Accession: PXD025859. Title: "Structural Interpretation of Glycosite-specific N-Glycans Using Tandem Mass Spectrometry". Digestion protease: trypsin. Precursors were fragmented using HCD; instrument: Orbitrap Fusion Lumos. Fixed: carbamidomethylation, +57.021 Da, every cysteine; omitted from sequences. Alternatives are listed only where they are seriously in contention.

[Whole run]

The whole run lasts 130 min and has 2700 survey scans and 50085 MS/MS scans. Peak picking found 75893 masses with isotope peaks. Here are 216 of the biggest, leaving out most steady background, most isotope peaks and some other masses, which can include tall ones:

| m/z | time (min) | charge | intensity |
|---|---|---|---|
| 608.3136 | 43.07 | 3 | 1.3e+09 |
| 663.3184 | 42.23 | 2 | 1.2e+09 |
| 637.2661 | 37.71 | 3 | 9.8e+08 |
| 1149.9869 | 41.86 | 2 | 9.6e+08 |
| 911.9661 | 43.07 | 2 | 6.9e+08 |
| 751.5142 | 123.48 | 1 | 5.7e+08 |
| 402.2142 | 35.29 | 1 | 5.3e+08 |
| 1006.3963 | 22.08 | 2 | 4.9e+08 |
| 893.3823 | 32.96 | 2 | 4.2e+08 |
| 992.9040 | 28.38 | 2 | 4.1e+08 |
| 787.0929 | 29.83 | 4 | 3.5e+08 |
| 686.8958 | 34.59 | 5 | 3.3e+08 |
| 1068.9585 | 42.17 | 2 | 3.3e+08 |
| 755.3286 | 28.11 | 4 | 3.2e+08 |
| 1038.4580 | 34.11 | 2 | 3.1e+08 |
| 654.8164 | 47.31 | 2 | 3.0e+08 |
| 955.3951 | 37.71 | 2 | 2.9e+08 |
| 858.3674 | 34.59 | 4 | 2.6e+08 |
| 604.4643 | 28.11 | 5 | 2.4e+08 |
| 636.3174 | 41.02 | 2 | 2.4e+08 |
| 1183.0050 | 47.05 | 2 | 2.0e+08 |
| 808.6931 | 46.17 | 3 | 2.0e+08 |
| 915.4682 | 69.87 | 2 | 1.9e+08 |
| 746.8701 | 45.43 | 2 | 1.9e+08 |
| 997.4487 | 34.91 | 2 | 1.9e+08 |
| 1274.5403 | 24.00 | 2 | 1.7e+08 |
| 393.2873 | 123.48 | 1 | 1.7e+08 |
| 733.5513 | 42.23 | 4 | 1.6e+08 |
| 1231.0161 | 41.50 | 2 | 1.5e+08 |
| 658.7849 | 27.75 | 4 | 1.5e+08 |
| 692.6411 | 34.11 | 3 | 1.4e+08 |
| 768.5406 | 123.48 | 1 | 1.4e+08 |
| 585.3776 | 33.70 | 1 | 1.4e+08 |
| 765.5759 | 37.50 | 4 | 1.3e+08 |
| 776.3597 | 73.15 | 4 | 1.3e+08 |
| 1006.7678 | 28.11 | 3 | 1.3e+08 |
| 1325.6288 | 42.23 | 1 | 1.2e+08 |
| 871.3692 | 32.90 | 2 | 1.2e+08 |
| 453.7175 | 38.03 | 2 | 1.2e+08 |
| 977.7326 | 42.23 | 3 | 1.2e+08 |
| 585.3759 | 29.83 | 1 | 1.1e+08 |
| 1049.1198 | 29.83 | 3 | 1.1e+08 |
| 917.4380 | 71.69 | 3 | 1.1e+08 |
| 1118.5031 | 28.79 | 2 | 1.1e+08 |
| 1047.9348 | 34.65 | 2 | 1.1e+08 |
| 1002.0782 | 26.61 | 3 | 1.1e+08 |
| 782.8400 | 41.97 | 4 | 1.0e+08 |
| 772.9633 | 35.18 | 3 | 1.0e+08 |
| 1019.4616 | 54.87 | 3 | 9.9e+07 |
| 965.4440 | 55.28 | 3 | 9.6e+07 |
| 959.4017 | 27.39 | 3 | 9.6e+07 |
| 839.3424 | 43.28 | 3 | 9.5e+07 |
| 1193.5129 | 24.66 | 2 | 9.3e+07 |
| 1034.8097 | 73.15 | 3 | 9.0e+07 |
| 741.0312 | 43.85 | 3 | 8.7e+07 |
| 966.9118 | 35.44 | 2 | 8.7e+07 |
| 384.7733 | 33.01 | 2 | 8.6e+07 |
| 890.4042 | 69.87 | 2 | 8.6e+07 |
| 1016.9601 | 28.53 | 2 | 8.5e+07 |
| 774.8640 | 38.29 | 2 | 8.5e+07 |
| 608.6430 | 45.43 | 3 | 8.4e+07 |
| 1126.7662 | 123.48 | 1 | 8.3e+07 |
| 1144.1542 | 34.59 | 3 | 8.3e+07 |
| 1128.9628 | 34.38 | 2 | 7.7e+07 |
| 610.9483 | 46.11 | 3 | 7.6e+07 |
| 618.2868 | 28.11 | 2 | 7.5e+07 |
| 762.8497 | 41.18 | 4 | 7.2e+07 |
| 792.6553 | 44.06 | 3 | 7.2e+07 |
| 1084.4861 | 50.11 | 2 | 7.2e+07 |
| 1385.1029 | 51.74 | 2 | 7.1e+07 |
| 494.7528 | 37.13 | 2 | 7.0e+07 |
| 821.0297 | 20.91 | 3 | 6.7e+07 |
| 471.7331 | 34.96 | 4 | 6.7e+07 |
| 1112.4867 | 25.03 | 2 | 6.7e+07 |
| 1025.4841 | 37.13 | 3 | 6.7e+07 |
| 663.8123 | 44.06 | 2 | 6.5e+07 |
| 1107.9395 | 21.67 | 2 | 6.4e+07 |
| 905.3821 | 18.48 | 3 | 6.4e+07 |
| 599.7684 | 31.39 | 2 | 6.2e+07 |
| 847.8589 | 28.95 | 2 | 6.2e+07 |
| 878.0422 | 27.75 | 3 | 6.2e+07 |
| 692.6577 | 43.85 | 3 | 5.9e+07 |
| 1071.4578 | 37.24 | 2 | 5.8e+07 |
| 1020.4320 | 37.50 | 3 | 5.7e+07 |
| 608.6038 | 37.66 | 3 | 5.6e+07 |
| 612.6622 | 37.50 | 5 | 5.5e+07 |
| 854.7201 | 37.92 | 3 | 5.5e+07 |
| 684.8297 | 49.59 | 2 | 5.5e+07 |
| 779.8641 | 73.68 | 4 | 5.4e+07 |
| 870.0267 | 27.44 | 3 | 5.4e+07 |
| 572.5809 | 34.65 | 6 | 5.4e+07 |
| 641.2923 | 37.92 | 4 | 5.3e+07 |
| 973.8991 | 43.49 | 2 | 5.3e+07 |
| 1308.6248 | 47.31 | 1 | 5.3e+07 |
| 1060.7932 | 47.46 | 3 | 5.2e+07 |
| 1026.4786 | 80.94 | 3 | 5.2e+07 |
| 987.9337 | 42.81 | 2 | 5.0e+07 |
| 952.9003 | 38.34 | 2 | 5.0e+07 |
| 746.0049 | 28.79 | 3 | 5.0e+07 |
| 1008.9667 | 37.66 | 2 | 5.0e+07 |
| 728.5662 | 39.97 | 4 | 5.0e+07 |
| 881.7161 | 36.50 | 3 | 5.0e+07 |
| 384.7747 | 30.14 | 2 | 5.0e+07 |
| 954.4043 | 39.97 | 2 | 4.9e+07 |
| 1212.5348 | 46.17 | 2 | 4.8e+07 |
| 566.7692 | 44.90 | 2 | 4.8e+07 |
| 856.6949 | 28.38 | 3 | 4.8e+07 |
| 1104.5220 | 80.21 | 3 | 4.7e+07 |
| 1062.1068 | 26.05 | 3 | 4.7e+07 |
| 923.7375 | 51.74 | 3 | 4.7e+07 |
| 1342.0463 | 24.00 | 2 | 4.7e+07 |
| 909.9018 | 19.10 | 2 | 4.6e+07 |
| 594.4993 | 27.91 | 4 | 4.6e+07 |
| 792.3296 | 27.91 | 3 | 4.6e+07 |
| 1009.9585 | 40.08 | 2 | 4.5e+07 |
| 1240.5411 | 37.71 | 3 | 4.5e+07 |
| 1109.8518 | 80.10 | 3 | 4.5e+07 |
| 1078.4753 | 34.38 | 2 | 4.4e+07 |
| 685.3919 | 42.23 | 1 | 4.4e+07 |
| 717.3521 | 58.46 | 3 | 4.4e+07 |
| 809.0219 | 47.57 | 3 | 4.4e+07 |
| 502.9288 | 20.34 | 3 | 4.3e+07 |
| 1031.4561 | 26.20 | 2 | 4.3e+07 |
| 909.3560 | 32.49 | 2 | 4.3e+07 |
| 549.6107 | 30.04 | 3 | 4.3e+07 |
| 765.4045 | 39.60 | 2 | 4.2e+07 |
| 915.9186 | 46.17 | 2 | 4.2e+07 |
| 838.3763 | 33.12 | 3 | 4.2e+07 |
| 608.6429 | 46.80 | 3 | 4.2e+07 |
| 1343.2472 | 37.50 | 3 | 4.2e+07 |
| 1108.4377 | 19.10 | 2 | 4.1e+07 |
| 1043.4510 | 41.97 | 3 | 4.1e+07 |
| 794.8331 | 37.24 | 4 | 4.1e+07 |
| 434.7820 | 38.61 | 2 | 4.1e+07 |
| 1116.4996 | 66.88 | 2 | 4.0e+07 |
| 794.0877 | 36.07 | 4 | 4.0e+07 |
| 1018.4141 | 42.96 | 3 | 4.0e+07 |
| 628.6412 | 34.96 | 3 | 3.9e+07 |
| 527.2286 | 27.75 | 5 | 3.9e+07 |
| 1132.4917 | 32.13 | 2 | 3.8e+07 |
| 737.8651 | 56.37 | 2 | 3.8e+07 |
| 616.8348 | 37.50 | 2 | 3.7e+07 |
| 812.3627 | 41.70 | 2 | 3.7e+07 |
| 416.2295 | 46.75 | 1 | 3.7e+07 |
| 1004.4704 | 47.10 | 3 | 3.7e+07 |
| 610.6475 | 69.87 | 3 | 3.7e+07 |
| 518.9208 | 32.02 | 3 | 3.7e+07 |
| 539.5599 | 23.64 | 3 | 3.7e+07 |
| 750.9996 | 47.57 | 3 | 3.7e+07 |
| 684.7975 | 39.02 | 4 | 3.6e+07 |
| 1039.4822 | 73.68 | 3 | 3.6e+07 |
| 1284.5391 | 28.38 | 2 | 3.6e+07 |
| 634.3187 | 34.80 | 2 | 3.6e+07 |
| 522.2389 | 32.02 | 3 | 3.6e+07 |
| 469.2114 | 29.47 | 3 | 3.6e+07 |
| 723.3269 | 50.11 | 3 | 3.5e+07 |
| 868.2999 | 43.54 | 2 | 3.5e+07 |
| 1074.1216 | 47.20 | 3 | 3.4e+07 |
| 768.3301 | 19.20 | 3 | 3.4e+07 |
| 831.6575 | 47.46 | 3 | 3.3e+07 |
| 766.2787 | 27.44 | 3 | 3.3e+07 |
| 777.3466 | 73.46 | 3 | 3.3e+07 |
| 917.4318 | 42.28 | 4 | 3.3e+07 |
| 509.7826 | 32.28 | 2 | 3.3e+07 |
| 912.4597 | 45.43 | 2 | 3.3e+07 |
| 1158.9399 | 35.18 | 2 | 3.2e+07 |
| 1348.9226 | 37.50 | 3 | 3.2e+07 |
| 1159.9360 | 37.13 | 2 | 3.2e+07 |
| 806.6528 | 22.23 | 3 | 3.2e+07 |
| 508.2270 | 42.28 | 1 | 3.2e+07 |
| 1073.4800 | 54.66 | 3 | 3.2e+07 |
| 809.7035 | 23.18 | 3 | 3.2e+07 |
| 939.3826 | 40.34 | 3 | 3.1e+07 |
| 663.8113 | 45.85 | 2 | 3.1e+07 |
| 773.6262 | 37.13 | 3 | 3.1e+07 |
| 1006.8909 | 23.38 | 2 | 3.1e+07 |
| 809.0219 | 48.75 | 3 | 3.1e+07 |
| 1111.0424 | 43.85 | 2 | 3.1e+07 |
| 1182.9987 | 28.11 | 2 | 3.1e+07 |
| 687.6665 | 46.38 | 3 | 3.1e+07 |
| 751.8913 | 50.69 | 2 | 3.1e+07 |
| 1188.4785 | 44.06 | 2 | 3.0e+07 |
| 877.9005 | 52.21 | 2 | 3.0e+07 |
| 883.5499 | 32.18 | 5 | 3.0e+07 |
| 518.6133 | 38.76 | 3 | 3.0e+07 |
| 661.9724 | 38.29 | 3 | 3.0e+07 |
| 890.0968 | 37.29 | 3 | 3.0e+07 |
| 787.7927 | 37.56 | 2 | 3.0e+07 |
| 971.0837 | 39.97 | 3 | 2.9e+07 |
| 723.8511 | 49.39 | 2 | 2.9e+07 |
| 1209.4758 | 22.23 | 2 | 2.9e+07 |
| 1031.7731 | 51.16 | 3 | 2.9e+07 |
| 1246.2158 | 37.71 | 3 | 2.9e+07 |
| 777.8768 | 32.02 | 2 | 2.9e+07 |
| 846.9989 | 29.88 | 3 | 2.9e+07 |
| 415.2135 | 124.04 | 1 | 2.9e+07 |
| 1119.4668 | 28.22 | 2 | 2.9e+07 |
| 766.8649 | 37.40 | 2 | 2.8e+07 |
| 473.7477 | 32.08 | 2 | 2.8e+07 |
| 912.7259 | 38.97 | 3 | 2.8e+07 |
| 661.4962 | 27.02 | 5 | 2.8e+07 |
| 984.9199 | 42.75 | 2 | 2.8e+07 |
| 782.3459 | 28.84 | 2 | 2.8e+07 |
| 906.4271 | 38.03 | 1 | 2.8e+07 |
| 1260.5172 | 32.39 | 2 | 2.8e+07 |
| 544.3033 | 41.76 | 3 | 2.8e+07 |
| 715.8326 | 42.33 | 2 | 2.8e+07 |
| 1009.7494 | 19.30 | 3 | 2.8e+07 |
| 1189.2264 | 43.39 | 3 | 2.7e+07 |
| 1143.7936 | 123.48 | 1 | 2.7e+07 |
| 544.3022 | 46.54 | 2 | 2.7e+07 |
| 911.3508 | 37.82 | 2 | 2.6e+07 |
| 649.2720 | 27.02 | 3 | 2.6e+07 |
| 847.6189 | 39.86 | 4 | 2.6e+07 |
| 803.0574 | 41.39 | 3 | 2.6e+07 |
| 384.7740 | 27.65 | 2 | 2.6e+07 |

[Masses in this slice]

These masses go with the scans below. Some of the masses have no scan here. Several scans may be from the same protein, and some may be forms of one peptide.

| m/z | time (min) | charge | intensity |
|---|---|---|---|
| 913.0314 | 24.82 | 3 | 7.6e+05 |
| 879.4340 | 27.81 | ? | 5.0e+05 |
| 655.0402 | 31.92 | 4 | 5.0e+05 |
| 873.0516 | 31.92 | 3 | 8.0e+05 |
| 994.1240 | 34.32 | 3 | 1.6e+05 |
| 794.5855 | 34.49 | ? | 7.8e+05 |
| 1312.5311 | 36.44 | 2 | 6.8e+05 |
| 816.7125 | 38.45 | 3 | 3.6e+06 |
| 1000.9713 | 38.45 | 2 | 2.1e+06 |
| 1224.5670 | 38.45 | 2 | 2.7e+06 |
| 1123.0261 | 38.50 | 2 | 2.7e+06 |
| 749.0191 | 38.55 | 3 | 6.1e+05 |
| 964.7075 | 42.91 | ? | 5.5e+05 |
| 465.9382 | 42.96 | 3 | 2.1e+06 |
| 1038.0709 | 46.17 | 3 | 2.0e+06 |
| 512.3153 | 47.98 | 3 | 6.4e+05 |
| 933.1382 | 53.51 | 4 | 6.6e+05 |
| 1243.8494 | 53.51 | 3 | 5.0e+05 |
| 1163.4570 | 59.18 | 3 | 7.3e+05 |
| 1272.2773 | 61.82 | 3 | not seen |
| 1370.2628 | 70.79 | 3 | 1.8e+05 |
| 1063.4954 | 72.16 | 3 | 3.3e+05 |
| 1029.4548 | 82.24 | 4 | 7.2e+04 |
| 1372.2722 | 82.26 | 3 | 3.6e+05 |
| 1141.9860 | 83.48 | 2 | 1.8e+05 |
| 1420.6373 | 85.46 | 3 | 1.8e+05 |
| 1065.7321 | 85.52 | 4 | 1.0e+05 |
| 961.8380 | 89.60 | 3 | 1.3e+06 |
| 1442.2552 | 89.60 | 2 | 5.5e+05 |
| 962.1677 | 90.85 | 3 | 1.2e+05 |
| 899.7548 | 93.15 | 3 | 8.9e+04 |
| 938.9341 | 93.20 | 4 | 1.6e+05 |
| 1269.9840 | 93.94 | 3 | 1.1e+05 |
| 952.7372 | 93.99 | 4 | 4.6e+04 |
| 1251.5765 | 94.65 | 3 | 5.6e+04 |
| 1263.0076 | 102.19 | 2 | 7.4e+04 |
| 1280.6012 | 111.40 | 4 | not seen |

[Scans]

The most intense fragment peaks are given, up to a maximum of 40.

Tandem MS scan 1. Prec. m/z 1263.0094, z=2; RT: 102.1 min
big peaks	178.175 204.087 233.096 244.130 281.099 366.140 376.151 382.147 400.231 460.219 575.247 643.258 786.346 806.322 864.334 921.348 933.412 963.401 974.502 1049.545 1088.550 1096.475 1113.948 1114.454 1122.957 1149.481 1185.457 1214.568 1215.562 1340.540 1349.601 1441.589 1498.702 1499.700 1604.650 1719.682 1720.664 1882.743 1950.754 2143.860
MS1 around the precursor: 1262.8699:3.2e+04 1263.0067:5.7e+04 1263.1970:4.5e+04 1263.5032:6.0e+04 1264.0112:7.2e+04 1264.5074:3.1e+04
ID: AQPYDPNFYDETYDYGGFTMM (secure, 99%)
Source protein: Heterogeneous nuclear ribonucleoprotein K (Hnrnpk, P61979)
Fragment matches: 233.10 = internal TM, 281.10 = y2, 376.15 = internal PYD, 382.15 = y3, 460.22 = b4, 575.25 = b5, 643.26 = y6, 786.35 = b7, 806.32 = y7, 921.35 = y8, 933.41 = b8, 1096.48 = b9, 1185.46 = y10, 1340.54 = b11, 1441.59 = b12, 1604.65 = b13, 1719.68 = b14, 1882.74 = b15, 1950.75 = y16, 2143.86 = b18

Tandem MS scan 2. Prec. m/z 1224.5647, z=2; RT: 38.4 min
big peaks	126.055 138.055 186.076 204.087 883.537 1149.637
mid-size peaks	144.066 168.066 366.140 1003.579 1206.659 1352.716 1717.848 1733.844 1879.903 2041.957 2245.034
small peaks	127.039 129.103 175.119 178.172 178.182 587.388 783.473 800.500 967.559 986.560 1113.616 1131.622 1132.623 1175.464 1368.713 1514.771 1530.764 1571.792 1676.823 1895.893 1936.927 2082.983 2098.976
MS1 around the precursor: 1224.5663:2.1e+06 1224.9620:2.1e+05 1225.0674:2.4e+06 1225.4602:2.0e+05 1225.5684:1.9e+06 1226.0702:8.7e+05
ID: N[Glycan:HexNAc5Hex3Fuc1]VTVVLR (probable, 90%)
Source protein: Lysosome-associated membrane glycoprotein 1 (Lamp1, P11438)
Fragment matches: 138.06 = HexNAc fragment, 144.07 = HexNAc fragment, 168.07 = HexNAc-2H2O, 175.12 = y1, 186.08 = HexNAc-H2O, 204.09 = HexNAc, 366.14 = HexHexNAc, 587.39 = y5, 800.50 = Y0, 1003.58 = Y1, 1149.64 = Y1+Fuc, 1206.66 = Y2, 1352.72 = Y2+Fuc, 1368.71 = Y3, 1530.76 = Y4

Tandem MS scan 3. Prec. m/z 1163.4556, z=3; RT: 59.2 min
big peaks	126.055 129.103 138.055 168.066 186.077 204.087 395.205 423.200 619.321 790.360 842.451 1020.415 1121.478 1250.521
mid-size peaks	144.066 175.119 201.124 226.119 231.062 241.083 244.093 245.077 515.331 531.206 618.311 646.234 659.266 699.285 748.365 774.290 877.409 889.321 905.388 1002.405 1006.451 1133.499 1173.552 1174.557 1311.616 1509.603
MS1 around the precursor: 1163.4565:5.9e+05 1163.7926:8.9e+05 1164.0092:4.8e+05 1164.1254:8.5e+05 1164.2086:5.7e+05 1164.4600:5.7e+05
ID: DLGHPVEEEDESGDQEDDDDEIDDGDKDQDI (probable, 90%)
Source protein: General vesicular transport factor p115 (Uso1, Q9Z1Z0)
Fragment matches: 201.12 = a2, 395.21 = a4, 423.20 = b4, 618.31 = y5, 619.32 = b6, 699.29 = internal PVEEED, 748.37 = b7, 790.36 = y7, 877.41 = b8, 905.39 = y8, 1002.41 = y9-H2O, 1006.45 = b9, 1020.42 = y9, 1121.48 = b10, 1133.50 = y10, 1250.52 = b11, 1509.60 = b14

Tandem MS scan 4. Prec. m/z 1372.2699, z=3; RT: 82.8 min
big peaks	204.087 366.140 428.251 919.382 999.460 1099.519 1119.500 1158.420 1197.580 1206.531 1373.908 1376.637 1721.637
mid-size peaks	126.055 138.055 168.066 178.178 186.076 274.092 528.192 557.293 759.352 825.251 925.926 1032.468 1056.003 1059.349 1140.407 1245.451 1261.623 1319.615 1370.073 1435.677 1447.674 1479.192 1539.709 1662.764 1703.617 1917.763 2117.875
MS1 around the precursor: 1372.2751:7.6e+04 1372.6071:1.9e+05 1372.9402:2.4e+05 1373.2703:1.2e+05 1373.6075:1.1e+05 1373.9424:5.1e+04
ID: SCGSSCADSFVSSSSSQPVSIFSTSQAGLSSLCSDEPPSK (secure, 99%)
Source protein: Reticulon-3 (Rtn3, Q9ES97)
Fragment matches: 428.25 = y4, 557.29 = y5, 759.35 = y7, 825.25 = b8, 919.38 = y8, 925.93 = y18(2+), 999.46 = y19(2+), 1032.47 = y9, 1056.00 = y20(2+), 1059.35 = b10, 1099.52 = y21(2+), 1119.50 = y10, 1140.41 = b11-H2O, 1158.42 = b11, 1197.58 = y23(2+), 1206.53 = y11, 1245.45 = b12, 1319.62 = y12, 1376.64 = y13, 1435.68 = y28(2+), 1447.67 = y14, 1479.19 = y29(2+), 1662.76 = y16, 1703.62 = b17-H2O, 1721.64 = b17, 1917.76 = b19, 2117.88 = b21

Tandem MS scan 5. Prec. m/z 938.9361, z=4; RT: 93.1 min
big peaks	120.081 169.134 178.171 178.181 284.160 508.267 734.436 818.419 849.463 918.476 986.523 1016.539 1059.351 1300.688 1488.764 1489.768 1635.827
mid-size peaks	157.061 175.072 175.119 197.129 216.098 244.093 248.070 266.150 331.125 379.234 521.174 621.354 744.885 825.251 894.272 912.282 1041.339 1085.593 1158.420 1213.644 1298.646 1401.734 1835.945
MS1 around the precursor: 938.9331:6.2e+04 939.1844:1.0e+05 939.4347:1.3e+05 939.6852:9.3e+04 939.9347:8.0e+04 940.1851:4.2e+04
ID: SCGSSCADSFVSSSSSQPVSIFSTSQVHDLIFWR (probable, 95%)
Source protein: a variant or close relative of Reticulon-3 (Rtn3, Q9ES97)
Fragment matches: 120.08 = imm. F, 157.06 = internal SS-H2O, 169.13 = internal PV-CO, 175.07 = internal SS, 175.12 = y1, 197.13 = internal PV, 216.10 = internal SQ, 248.07 = b2, 266.15 = internal PVS-H2O, 284.16 = internal PVS, 508.27 = y3, 621.35 = y4, 734.44 = y5, 744.89 = y12(2+), 818.42 = y13(2+), 825.25 = b8, 849.46 = y6, 894.27 = b9-H2O, 912.28 = b9, 918.48 = y15(2+), 986.52 = y7, 1016.54 = y17(2+), 1041.34 = b10-H2O, 1059.35 = b10, 1085.59 = y8, 1158.42 = b11, 1213.64 = y9, 1300.69 = y10, 1401.73 = y11, 1488.76 = y12, 1489.77 = y12 M+1, 1635.83 = y13, 1835.95 = y15

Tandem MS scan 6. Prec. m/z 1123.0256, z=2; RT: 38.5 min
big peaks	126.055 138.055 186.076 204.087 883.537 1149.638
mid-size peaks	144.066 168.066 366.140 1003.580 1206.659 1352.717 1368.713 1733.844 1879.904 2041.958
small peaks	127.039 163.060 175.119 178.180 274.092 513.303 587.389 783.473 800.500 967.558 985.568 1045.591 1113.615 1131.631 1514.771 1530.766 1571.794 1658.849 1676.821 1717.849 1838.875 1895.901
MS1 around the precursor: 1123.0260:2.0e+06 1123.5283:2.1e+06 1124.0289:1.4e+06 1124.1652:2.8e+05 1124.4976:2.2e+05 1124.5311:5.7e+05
ID: N[Glycan:HexNAc4Hex3Fuc1]VTVVLR (probable, 90%)
Source protein: Lysosome-associated membrane glycoprotein 1 (Lamp1, P11438)
Fragment matches: 138.06 = HexNAc fragment, 144.07 = HexNAc fragment, 168.07 = HexNAc-2H2O, 175.12 = y1, 186.08 = HexNAc-H2O, 204.09 = HexNAc, 366.14 = HexHexNAc, 513.30 = b5, 587.39 = y5, 800.50 = Y0, 1003.58 = Y1, 1149.64 = Y1+Fuc, 1206.66 = Y2, 1352.72 = Y2+Fuc, 1368.71 = Y3, 1530.77 = Y4

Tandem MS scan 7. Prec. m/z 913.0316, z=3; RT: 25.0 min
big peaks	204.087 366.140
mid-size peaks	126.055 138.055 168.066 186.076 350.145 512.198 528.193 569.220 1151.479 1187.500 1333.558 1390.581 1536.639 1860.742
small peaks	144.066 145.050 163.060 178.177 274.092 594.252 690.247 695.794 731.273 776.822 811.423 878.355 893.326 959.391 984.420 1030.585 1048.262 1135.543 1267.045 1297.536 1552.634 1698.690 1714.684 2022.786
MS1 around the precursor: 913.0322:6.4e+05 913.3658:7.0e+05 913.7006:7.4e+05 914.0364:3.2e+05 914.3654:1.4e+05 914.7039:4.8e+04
ID: unknown

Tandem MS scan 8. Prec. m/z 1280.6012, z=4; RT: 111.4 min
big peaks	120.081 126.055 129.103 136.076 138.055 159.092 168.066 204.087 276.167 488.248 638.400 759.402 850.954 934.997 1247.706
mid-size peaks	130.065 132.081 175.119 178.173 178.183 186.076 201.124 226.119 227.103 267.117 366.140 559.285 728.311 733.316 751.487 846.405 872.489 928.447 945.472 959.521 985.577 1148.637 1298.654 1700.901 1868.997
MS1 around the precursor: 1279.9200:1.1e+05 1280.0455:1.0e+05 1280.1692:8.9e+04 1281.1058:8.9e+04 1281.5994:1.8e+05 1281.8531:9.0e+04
ID: unassigned

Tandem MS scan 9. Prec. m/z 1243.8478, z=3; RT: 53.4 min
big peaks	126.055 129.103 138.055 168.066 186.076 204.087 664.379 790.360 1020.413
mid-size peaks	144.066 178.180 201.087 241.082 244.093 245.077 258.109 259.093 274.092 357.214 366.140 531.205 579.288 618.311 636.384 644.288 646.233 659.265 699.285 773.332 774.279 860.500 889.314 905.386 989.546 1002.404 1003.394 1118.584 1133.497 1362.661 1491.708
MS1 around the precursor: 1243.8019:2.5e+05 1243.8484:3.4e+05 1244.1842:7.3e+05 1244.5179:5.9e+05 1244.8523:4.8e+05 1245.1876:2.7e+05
Compared with scan 3, this peptide measures about 241.18 Da heavier. Shared peaks include scan 3's y5, y7, y8, y9 and y10. Shifted by that mass: that scan's b4 to 664.38 (b6 here), b6 to 860.50 (b8 here), b7 to 989.55 (b9 here), b8 to 1118.58 (b10 here), b10 to 1362.66 (b12 here).
ID: LKDLGHPVEEEDESGDQEDDDDEIDDGDKDQDI (probable, 90%)
Source protein: General vesicular transport factor p115 (Uso1, Q9Z1Z0)
Fragment matches: 357.21 = b3, 618.31 = y5, 636.38 = a6, 664.38 = b6, 699.29 = internal PVEEED, 773.33 = y7-NH3, 790.36 = y7, 860.50 = b8, 905.39 = y8, 989.55 = b9, 1002.40 = y9-H2O, 1003.39 = y9-NH3, 1020.41 = y9, 1118.58 = b10, 1133.50 = y10, 1362.66 = b12, 1491.71 = b13

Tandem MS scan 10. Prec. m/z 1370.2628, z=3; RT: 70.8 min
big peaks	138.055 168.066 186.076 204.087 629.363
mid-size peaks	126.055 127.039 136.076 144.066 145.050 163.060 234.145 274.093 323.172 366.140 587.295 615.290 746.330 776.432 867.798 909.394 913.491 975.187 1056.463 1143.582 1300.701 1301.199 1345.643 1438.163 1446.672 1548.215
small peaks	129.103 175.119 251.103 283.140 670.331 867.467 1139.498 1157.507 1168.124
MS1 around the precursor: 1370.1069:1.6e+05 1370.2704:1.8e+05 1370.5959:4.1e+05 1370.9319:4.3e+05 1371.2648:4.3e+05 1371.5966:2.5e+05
ID: YSVQHMYFTYNLSDTEHFPNAISK with an N-glycan of about 1216 Da, composition not settled (probable, 90%)
Source protein: Lysosome-associated membrane glycoprotein 1 (Lamp1, P11438)
Fragment matches: 129.10 = y1-H2O, 136.08 = imm. Y, 138.06 = HexNAc fragment, 144.07 = HexNAc fragment, 168.07 = HexNAc-2H2O, 186.08 = HexNAc-H2O, 204.09 = HexNAc, 234.15 = y2, 251.10 = b2, 283.14 = internal PNA, 366.14 = HexHexNAc, 587.30 = a5, 615.29 = b5, 629.36 = y6, 746.33 = b6, 776.43 = y7, 909.39 = b7, 913.49 = y8, 1056.46 = b8, 1139.50 = b9-H2O, 1143.58 = y10, 1157.51 = b9, 1345.64 = y12, 1446.67 = Y0(2+), 1548.22 = Y1(2+)

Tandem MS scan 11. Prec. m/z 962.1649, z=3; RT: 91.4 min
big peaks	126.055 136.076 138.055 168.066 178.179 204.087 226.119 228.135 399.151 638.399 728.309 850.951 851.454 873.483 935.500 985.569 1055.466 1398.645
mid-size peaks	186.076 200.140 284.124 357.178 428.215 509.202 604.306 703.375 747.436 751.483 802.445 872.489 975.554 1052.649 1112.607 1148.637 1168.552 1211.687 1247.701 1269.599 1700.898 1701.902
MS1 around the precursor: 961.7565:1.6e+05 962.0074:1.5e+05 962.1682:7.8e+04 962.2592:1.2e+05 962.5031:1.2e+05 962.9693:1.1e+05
ID: LQDAFSAIGQN[Deamidated]ADLDLPQIAVVGGQSAGK (uncertain, 50%); else LQDAFSAIGQ[Deamidated]NADLDLPQIAVVGGQSAGK (outside chance, 25%); else LQDAFSAIGQNADLDLPQIAVVGGQSAGK selected as M+1 (outside chance, 10%)
Source protein: Dynamin-1 (Dnm1, P39053)
Fragment matches for the leading candidate: 357.18 = b3, 428.22 = b4, 604.31 = y7, 703.38 = y8, 802.45 = y9, 873.48 = y10, 1211.69 = y13

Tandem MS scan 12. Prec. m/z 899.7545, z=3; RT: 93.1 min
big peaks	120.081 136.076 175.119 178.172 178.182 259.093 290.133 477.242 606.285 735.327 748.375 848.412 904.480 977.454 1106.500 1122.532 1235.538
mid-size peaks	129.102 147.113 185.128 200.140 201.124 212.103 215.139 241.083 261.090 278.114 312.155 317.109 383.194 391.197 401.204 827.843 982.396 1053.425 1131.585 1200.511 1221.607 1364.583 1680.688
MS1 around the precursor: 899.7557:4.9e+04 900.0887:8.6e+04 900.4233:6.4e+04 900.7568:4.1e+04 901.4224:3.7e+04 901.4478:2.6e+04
ID: ALDTLYNIISNDEEEELEENSTR (secure, 99%)
Source protein: General vesicular transport factor p115 (Uso1, Q9Z1Z0)
Fragment matches: 136.08 = imm. Y, 175.12 = y1, 185.13 = b2, 201.12 = internal IS, 215.14 = internal TL, 241.08 = internal EE-H2O, 259.09 = internal EE, 278.11 = internal YN, 317.11 = internal SND, 383.19 = b4-H2O, 391.20 = internal LYN, 401.20 = b4, 477.24 = y4, 606.29 = y5, 735.33 = y6, 848.41 = y7, 904.48 = b8, 977.45 = y8, 1106.50 = y9, 1235.54 = y10, 1364.58 = y11, 1680.69 = y14

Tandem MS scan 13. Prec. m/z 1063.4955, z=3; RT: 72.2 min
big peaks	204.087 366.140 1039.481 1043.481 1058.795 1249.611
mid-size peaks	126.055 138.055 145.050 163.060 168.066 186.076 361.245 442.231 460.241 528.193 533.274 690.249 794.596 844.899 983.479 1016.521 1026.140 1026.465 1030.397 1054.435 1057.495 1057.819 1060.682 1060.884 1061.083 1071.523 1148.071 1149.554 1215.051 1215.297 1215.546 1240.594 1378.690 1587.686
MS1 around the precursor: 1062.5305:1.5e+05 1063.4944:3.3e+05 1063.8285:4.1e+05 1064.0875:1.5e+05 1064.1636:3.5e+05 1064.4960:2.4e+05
ID: none found

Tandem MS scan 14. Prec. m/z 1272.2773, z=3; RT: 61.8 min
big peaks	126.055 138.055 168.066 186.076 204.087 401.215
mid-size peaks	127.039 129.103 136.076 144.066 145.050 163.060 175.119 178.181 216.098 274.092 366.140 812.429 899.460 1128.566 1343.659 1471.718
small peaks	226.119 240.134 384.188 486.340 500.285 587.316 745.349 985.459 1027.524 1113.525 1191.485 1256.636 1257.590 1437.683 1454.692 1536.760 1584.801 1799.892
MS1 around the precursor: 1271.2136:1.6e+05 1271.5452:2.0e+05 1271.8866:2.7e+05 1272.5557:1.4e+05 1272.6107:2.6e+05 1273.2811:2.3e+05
ID: KQQGLDDAEQGSLSDDAASVSQIQSQTQSPQSVPER (probable, 90%)
Source protein: Gamma-adducin (Add3, Q9QYB5)
Fragment matches: 175.12 = y1, 240.13 = b2-NH3, 384.19 = y3-NH3, 401.22 = y3, 500.29 = y4, 587.32 = y5, 812.43 = y7, 899.46 = y8, 985.46 = b9, 1027.52 = y9, 1113.53 = b10, 1128.57 = y10, 1256.64 = y11, 1343.66 = y12, 1454.69 = y13-NH3, 1471.72 = y13, 1584.80 = y14, 1799.89 = y16

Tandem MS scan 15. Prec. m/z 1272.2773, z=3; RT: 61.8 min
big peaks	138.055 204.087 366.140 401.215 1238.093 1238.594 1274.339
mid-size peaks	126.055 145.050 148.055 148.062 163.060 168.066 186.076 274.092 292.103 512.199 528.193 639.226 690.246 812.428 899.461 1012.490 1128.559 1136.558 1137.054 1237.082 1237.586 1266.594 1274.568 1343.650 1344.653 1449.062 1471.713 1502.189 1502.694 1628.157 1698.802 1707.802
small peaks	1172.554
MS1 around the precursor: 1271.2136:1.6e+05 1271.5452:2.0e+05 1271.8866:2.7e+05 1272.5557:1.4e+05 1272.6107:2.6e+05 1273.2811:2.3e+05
The same precursor as scan 14 and at about the same time. Recurring here: scan 14's y3, y7, y8, y10, y12 and y13.
ID: KQQGLDDAEQGSLSDDAASVSQIQSQTQSPQSVPER (uncertain, 60%)
Source protein: Gamma-adducin (Add3, Q9QYB5), if the peptide is right
Fragment matches: 401.22 = y3, 812.43 = y7, 899.46 = y8, 1128.56 = y10, 1172.55 = b23(2+), 1266.59 = p-NH3(3+), 1343.65 = y12, 1344.65 = y12 M+1, 1471.71 = y13, 1502.19 = b29(2+), 1502.69 = b29(2+) M+1, 1698.80 = b33-H2O(2+), 1707.80 = b33(2+)

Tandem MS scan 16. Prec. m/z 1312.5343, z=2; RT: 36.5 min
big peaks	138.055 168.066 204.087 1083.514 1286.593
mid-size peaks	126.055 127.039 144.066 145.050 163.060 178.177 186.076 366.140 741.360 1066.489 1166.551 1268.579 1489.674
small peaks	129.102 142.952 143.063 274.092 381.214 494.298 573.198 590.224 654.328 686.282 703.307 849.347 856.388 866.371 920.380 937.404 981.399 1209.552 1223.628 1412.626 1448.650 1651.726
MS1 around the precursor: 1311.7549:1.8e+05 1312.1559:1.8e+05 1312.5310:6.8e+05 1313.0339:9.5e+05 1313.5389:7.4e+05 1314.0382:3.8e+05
ID: LNDSCIYAK plus an N-glycan near 1541 Da; its composition is open (probable, 90%)
Source protein: Anoctamin-3 (Ano3, A2AHL1)
Fragment matches: 129.10 = y1-H2O, 138.06 = HexNAc fragment, 144.07 = HexNAc fragment, 168.07 = HexNAc-2H2O, 186.08 = HexNAc-H2O, 204.09 = HexNAc, 366.14 = HexHexNAc, 381.21 = y3, 494.30 = y4, 573.20 = b5-NH3, 590.22 = b5, 654.33 = y5, 686.28 = b6-NH3, 703.31 = b6, 741.36 = y6, 849.35 = b7-NH3, 856.39 = y7, 866.37 = b7, 920.38 = b8-NH3, 937.40 = b8, 1083.51 = Y0, 1286.59 = Y1, 1489.67 = Y2, 1651.73 = Y3

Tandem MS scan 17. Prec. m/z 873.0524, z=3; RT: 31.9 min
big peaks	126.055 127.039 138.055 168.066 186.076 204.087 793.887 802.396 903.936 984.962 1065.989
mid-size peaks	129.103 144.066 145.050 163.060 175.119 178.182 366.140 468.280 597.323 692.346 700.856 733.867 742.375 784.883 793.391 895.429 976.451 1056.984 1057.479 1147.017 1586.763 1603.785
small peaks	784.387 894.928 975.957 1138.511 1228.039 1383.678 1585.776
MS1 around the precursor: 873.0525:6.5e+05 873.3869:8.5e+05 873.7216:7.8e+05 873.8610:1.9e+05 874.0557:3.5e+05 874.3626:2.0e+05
ID: QVN[Glycan:HexNAc2Hex5]FTVDEHRR (probable, 90%)
Source protein: Contactin-associated protein-like 4 (Cntnap4, Q99P47)
Fragment matches: 138.06 = HexNAc fragment, 144.07 = HexNAc fragment, 168.07 = HexNAc-2H2O, 175.12 = y1, 186.08 = HexNAc-H2O, 204.09 = HexNAc, 366.14 = HexHexNAc, 468.28 = y3, 597.32 = y4, 700.86 = Y0(2+), 793.39 = y6-H2O, 802.40 = Y1(2+), 895.43 = y7-NH3, 903.94 = Y2(2+), 984.96 = Y3(2+), 1065.99 = Y4(2+), 1147.02 = Y5(2+), 1603.79 = Y1

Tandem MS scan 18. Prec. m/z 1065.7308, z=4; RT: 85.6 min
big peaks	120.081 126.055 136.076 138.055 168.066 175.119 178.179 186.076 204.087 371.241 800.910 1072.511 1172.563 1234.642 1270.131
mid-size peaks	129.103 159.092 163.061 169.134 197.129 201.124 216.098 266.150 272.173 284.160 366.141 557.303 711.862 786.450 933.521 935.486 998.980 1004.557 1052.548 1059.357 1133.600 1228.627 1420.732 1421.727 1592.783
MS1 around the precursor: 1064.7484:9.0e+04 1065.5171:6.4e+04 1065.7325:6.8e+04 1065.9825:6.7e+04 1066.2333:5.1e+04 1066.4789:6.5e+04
ID: SCGSSCADSFVSSSSSQPVSIFSTSQGDWTEAFTEGKPVR (probable, 90%)
Source protein: a variant or close relative of Reticulon-3 (Rtn3, Q9ES97)
Fragment matches: 120.08 = imm. F, 159.09 = imm. W, 175.12 = y1, 266.15 = internal PVS-H2O, 284.16 = internal PVS, 371.24 = y3, 786.45 = y7, 933.52 = y8, 1004.56 = y9, 1059.36 = b10, 1133.60 = y10, 1234.64 = y11, 1270.13 = y23(2+), 1420.73 = y12, 1421.73 = y12 M+1, 1592.78 = y14

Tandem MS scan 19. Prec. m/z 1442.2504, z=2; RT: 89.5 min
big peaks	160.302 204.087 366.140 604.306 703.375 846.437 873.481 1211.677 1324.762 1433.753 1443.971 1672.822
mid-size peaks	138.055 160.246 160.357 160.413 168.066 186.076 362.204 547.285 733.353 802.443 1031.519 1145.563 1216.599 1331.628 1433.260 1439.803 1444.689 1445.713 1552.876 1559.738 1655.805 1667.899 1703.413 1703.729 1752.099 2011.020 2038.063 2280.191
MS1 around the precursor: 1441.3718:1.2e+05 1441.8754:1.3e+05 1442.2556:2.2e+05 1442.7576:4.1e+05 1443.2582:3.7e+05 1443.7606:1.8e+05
ID: LQDAFSAIGQNADLDLPQIAVVGGQSAGK (secure, 99%)
Source protein: Dynamin-1 (Dnm1, P39053)
Fragment matches: 362.20 = y4, 547.29 = y6, 604.31 = y7, 703.38 = y8, 733.35 = b7, 802.44 = y9, 846.44 = b8, 873.48 = y10, 1031.52 = b10, 1145.56 = b11, 1211.68 = y13, 1216.60 = b12, 1324.76 = y14, 1331.63 = b13, 1552.88 = y16, 1559.74 = b15, 1655.81 = b16-NH3, 1667.90 = y17, 1672.82 = b16, 2011.02 = b19, 2038.06 = y21, 2280.19 = b22

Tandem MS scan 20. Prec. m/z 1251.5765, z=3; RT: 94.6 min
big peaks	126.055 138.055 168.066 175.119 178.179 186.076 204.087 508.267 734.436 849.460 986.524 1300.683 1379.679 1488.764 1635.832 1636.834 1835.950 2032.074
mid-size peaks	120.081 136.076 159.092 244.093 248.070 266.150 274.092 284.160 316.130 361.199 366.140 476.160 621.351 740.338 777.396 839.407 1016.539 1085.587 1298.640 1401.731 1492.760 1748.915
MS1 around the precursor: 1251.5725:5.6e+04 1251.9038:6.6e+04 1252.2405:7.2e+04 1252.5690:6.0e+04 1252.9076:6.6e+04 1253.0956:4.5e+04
Same neutral mass as scan 5, at another charge, but 2 min later. The peaks in common include that scan's y7, y8, y10, y11, y12, y13, y15 and y17(2+).
ID: SCGSSCADSFVSSSSSQPVSIFSTSQVHDLIFWR (probable, 85%)
Source protein: a variant or close relative of Reticulon-3 (Rtn3, Q9ES97)
Fragment matches: 120.08 = imm. F, 159.09 = imm. W, 175.12 = y1, 248.07 = b2, 266.15 = internal PVS-H2O, 284.16 = internal PVS, 361.20 = y2, 508.27 = y3, 621.35 = y4, 734.44 = y5, 849.46 = y6, 986.52 = y7, 1016.54 = y17(2+), 1085.59 = y8, 1300.68 = y10, 1401.73 = y11, 1488.76 = y12, 1635.83 = y13, 1636.83 = y13 M+1, 1748.92 = y14, 1835.95 = y15, 2032.07 = y17

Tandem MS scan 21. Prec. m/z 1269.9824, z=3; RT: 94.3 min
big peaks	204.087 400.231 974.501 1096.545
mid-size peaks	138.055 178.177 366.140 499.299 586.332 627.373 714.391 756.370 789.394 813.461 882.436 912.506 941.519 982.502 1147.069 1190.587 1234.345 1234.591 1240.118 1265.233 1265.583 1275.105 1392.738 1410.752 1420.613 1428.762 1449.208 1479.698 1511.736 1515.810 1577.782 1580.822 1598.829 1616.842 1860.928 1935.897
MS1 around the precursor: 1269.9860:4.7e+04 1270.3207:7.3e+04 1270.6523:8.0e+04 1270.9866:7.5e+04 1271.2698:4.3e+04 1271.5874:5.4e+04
ID: EALSIIGDINTTTVSTPM[Oxidation]PPPVDDSWLQVQSVPAGR (probable, 90%)
Source protein: Dynamin-1 (Dnm1, P39053)
Fragment matches: 400.23 = y4, 499.30 = y5, 586.33 = y6, 627.37 = b6, 714.39 = y7, 813.46 = y8, 912.51 = b9, 941.52 = y9, 974.50 = y18(2+), 1096.55 = y20(2+), 1147.07 = y21(2+), 1190.59 = y22(2+), 1240.12 = y23(2+), 1410.75 = b14-H2O, 1428.76 = b14, 1598.83 = b16-H2O, 1616.84 = b16, 1860.93 = b18

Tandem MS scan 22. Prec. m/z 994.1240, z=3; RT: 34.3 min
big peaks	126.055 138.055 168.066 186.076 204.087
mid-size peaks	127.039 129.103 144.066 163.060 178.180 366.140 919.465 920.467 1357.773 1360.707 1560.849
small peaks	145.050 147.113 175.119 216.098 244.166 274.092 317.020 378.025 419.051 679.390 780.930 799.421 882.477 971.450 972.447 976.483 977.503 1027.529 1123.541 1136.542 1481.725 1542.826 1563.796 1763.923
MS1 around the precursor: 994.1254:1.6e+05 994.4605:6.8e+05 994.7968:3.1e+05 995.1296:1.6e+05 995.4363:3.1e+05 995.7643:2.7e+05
ID: none found

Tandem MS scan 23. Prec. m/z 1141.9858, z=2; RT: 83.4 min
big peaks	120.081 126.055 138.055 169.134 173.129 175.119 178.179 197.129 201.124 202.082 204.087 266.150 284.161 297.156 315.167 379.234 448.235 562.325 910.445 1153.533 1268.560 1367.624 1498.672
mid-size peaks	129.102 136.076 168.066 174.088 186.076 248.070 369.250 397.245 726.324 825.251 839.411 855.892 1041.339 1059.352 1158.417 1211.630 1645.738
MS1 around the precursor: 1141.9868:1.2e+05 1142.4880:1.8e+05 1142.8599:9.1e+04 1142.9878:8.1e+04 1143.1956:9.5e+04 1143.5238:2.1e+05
ID: SCGSSCADSFVSSSSSQPVSLF (outside chance, 30%); else SCGSSCADSFVSSSSSQPVSIF (outside chance, 30%)
I/L variants: identical fragment masses.
Source protein: Reticulon-3 (Rtn3, Q9ES97), if the peptide is right
Fragment matches for the leading candidate: 120.08 = imm. F, 248.07 = b2, 562.33 = y5, 825.25 = b8, 1041.34 = b10-H2O, 1059.35 = b10, 1158.42 = b11

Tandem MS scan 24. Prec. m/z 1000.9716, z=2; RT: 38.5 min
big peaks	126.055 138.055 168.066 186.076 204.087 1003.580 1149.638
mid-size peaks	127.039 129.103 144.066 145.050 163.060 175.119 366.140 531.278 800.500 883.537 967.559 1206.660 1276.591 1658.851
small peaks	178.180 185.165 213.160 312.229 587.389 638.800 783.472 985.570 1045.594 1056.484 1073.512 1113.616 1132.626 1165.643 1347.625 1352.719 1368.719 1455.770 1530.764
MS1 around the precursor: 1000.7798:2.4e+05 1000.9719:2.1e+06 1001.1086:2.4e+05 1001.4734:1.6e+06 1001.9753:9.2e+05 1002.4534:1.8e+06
ID: N[Glycan:HexNAc2Hex4Fuc1]VTVVLR (probable, 90%)
Source protein: Lysosome-associated membrane glycoprotein 1 (Lamp1, P11438)
Fragment matches: 138.06 = HexNAc fragment, 144.07 = HexNAc fragment, 168.07 = HexNAc-2H2O, 175.12 = y1, 185.17 = internal VL-CO, 186.08 = HexNAc-H2O, 204.09 = HexNAc, 213.16 = internal VL, 312.23 = internal VVL, 366.14 = HexHexNAc, 587.39 = y5, 800.50 = Y0, 1003.58 = Y1, 1149.64 = Y1+Fuc, 1206.66 = Y2, 1352.72 = Y2+Fuc, 1368.72 = Y3, 1530.76 = Y4

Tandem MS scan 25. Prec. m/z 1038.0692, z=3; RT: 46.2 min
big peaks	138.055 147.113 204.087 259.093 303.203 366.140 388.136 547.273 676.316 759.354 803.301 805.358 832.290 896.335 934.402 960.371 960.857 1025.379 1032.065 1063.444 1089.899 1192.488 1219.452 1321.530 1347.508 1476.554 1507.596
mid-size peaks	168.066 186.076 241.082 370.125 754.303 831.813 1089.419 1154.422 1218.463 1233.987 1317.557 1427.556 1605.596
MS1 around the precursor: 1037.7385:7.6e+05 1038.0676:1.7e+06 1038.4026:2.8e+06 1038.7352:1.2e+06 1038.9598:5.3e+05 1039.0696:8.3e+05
ID: EEEEEGEKEEEEEGQEEEEEEDEGVK selected as M+1 (probable, 90%)
Source protein: Neurofilament medium polypeptide (Nefm, P08553)
Fragment matches: 147.11 = y1, 241.08 = b2-H2O, 259.09 = b2, 303.20 = y3, 370.13 = b3-H2O, 388.14 = b3, 547.27 = y5, 676.32 = y6, 803.30 = b13(2+), 805.36 = y7, 831.81 = b14(2+), 832.29 = b7, 934.40 = y8, 1032.07 = p-NH3(3+), 1063.44 = y9, 1089.42 = b9, 1192.49 = y10, 1218.46 = b10, 1321.53 = y11, 1347.51 = b11, 1476.55 = b12, 1605.60 = b13

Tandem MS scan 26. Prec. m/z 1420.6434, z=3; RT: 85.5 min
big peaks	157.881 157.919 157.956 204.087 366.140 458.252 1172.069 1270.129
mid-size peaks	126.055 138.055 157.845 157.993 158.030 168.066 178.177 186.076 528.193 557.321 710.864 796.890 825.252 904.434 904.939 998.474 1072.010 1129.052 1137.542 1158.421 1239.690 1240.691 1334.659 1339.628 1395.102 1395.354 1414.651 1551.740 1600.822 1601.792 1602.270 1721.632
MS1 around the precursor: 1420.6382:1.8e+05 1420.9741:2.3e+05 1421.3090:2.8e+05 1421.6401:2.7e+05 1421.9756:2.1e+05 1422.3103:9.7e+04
ID: SCGSSCADSFVSSSSSQPVSIFSTSQGDWTEAFTEGKPVR (uncertain, 60%)
Source protein: a variant or close relative of Reticulon-3 (Rtn3, Q9ES97), if the peptide is right
Fragment matches: 458.25 = y8-H2O(2+), 710.86 = y12(2+), 796.89 = y14(2+), 825.25 = b8, 904.43 = y16(2+), 904.94 = y16(2+) M+1, 998.47 = y18(2+), 1072.01 = y19(2+), 1158.42 = b11, 1172.07 = y21(2+), 1270.13 = y23(2+), 1551.74 = y29(2+), 1721.63 = b17

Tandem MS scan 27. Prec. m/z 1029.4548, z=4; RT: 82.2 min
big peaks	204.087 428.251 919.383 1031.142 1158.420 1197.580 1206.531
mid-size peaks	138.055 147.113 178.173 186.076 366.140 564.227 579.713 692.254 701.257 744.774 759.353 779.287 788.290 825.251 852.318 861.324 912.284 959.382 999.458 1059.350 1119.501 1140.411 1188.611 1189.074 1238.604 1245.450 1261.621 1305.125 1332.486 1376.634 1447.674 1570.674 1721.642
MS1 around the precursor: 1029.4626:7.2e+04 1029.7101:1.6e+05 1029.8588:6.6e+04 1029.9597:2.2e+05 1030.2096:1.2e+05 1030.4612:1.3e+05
The same neutral mass as scan 4, in a different charge state. The peaks in common include that scan's y7, y8, y10, y11, y13, y14, y19(2+) and y23(2+).
ID: SCGSSCADSFVSSSSSQPVSIFSTSQAGLSSLCSDEPPSK (probable, 90%)
Source protein: Reticulon-3 (Rtn3, Q9ES97)
Fragment matches: 147.11 = y1, 428.25 = y4, 759.35 = y7, 825.25 = b8, 912.28 = b9, 919.38 = y8, 999.46 = y19(2+), 1059.35 = b10, 1119.50 = y10, 1140.41 = b11-H2O, 1158.42 = b11, 1189.07 = y23-NH3(2+), 1197.58 = y23(2+), 1206.53 = y11, 1245.45 = b12, 1305.13 = y25(2+), 1332.49 = b13, 1376.63 = y13, 1447.67 = y14, 1721.64 = b17

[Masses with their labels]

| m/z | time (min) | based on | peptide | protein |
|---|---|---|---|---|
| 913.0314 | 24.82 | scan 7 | not assigned | - |
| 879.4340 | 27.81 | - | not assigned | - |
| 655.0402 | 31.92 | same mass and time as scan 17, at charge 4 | QVN[Glycan:HexNAc2Hex5]FTVDEHRR | Cntnap4 |
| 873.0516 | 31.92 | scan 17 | QVN[Glycan:HexNAc2Hex5]FTVDEHRR | Cntnap4 |
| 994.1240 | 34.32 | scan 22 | not assigned | - |
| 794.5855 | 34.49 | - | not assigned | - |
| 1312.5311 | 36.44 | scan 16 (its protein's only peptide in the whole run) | LNDSCIYAK plus an N-glycan near 1541 Da; its composition is open | Ano3 (rests on one peptide) |
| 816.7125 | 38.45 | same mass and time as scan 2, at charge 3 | N[Glycan:HexNAc5Hex3Fuc1]VTVVLR | Lamp1 |
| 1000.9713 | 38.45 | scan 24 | N[Glycan:HexNAc2Hex4Fuc1]VTVVLR | Lamp1 |
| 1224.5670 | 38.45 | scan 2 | N[Glycan:HexNAc5Hex3Fuc1]VTVVLR | Lamp1 |
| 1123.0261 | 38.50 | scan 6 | N[Glycan:HexNAc4Hex3Fuc1]VTVVLR | Lamp1 |
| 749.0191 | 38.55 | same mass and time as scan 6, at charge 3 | N[Glycan:HexNAc4Hex3Fuc1]VTVVLR | Lamp1 |
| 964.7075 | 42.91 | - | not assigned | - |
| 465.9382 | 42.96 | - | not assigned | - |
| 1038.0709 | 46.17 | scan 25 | EEEEEGEKEEEEEGQEEEEEEDEGVK selected as M+1 | Nefm |
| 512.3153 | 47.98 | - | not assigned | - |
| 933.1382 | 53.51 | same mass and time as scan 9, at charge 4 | LKDLGHPVEEEDESGDQEDDDDEIDDGDKDQDI | Uso1 |
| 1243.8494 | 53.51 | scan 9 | LKDLGHPVEEEDESGDQEDDDDEIDDGDKDQDI | Uso1 |
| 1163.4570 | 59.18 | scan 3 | DLGHPVEEEDESGDQEDDDDEIDDGDKDQDI | Uso1 |
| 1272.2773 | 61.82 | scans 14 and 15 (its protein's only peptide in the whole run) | KQQGLDDAEQGSLSDDAASVSQIQSQTQSPQSVPER | Add3 (rests on one peptide) |
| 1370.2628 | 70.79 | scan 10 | YSVQHMYFTYNLSDTEHFPNAISK plus an N-glycan near 1216 Da; its composition is open | Lamp1 |
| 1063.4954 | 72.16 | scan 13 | not assigned | - |
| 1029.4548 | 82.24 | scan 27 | SCGSSCADSFVSSSSSQPVSIFSTSQAGLSSLCSDEPPSK | Rtn3 |
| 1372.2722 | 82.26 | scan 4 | SCGSSCADSFVSSSSSQPVSIFSTSQAGLSSLCSDEPPSK | Rtn3 |
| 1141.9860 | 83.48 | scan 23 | SCGSSCADSFVSSSSSQPVSLF (only a guess) | Rtn3, if the peptide is right |
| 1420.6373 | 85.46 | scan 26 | SCGSSCADSFVSSSSSQPVSIFSTSQGDWTEAFTEGKPVR (uncertain) | a variant or close relative of Rtn3, if the peptide is right |
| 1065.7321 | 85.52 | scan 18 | SCGSSCADSFVSSSSSQPVSIFSTSQGDWTEAFTEGKPVR | a variant or close relative of Rtn3 |
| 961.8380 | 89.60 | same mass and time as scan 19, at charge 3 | LQDAFSAIGQNADLDLPQIAVVGGQSAGK | Dnm1 |
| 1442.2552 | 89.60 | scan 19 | LQDAFSAIGQNADLDLPQIAVVGGQSAGK | Dnm1 |
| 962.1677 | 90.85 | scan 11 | LQDAFSAIGQN[Deamidated]ADLDLPQIAVVGGQSAGK (modification uncertain) | Dnm1 |
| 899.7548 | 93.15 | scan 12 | ALDTLYNIISNDEEEELEENSTR | Uso1 |
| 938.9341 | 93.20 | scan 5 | SCGSSCADSFVSSSSSQPVSIFSTSQVHDLIFWR | a variant or close relative of Rtn3 |
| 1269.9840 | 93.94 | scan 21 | EALSIIGDINTTTVSTPM[Oxidation]PPPVDDSWLQVQSVPAGR | Dnm1 |
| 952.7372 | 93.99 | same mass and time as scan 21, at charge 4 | EALSIIGDINTTTVSTPM[Oxidation]PPPVDDSWLQVQSVPAGR | Dnm1 |
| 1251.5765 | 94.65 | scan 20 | SCGSSCADSFVSSSSSQPVSIFSTSQVHDLIFWR | a variant or close relative of Rtn3 |
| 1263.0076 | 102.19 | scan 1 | AQPYDPNFYDETYDYGGFTMM | Hnrnpk |
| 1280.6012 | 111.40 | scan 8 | not assigned | - |

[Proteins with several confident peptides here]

- Scans 2, 6, 10 and 24: 2 peptides of Lysosome-associated membrane glycoprotein 1 (Lamp1, P11438). These scans cover residues 105-128 and 159-165 of its 406 residues.
- Scans 3, 9 and 12: 3 peptides of General vesicular transport factor p115 (Uso1, Q9Z1Z0). These scans cover residues 82-104 and 927-959 of its 959 residues.
- Scans 4, 5, 18, 20 and 27: 3 peptides of Reticulon-3 (Rtn3, Q9ES97) or of its close relatives. Scans 23 and 26 may belong here too.
- Scans 11, 19 and 21: 2 peptides of Dynamin-1 (Dnm1, P39053). These scans cover residues 16-44 and 737-772 of its 867 residues.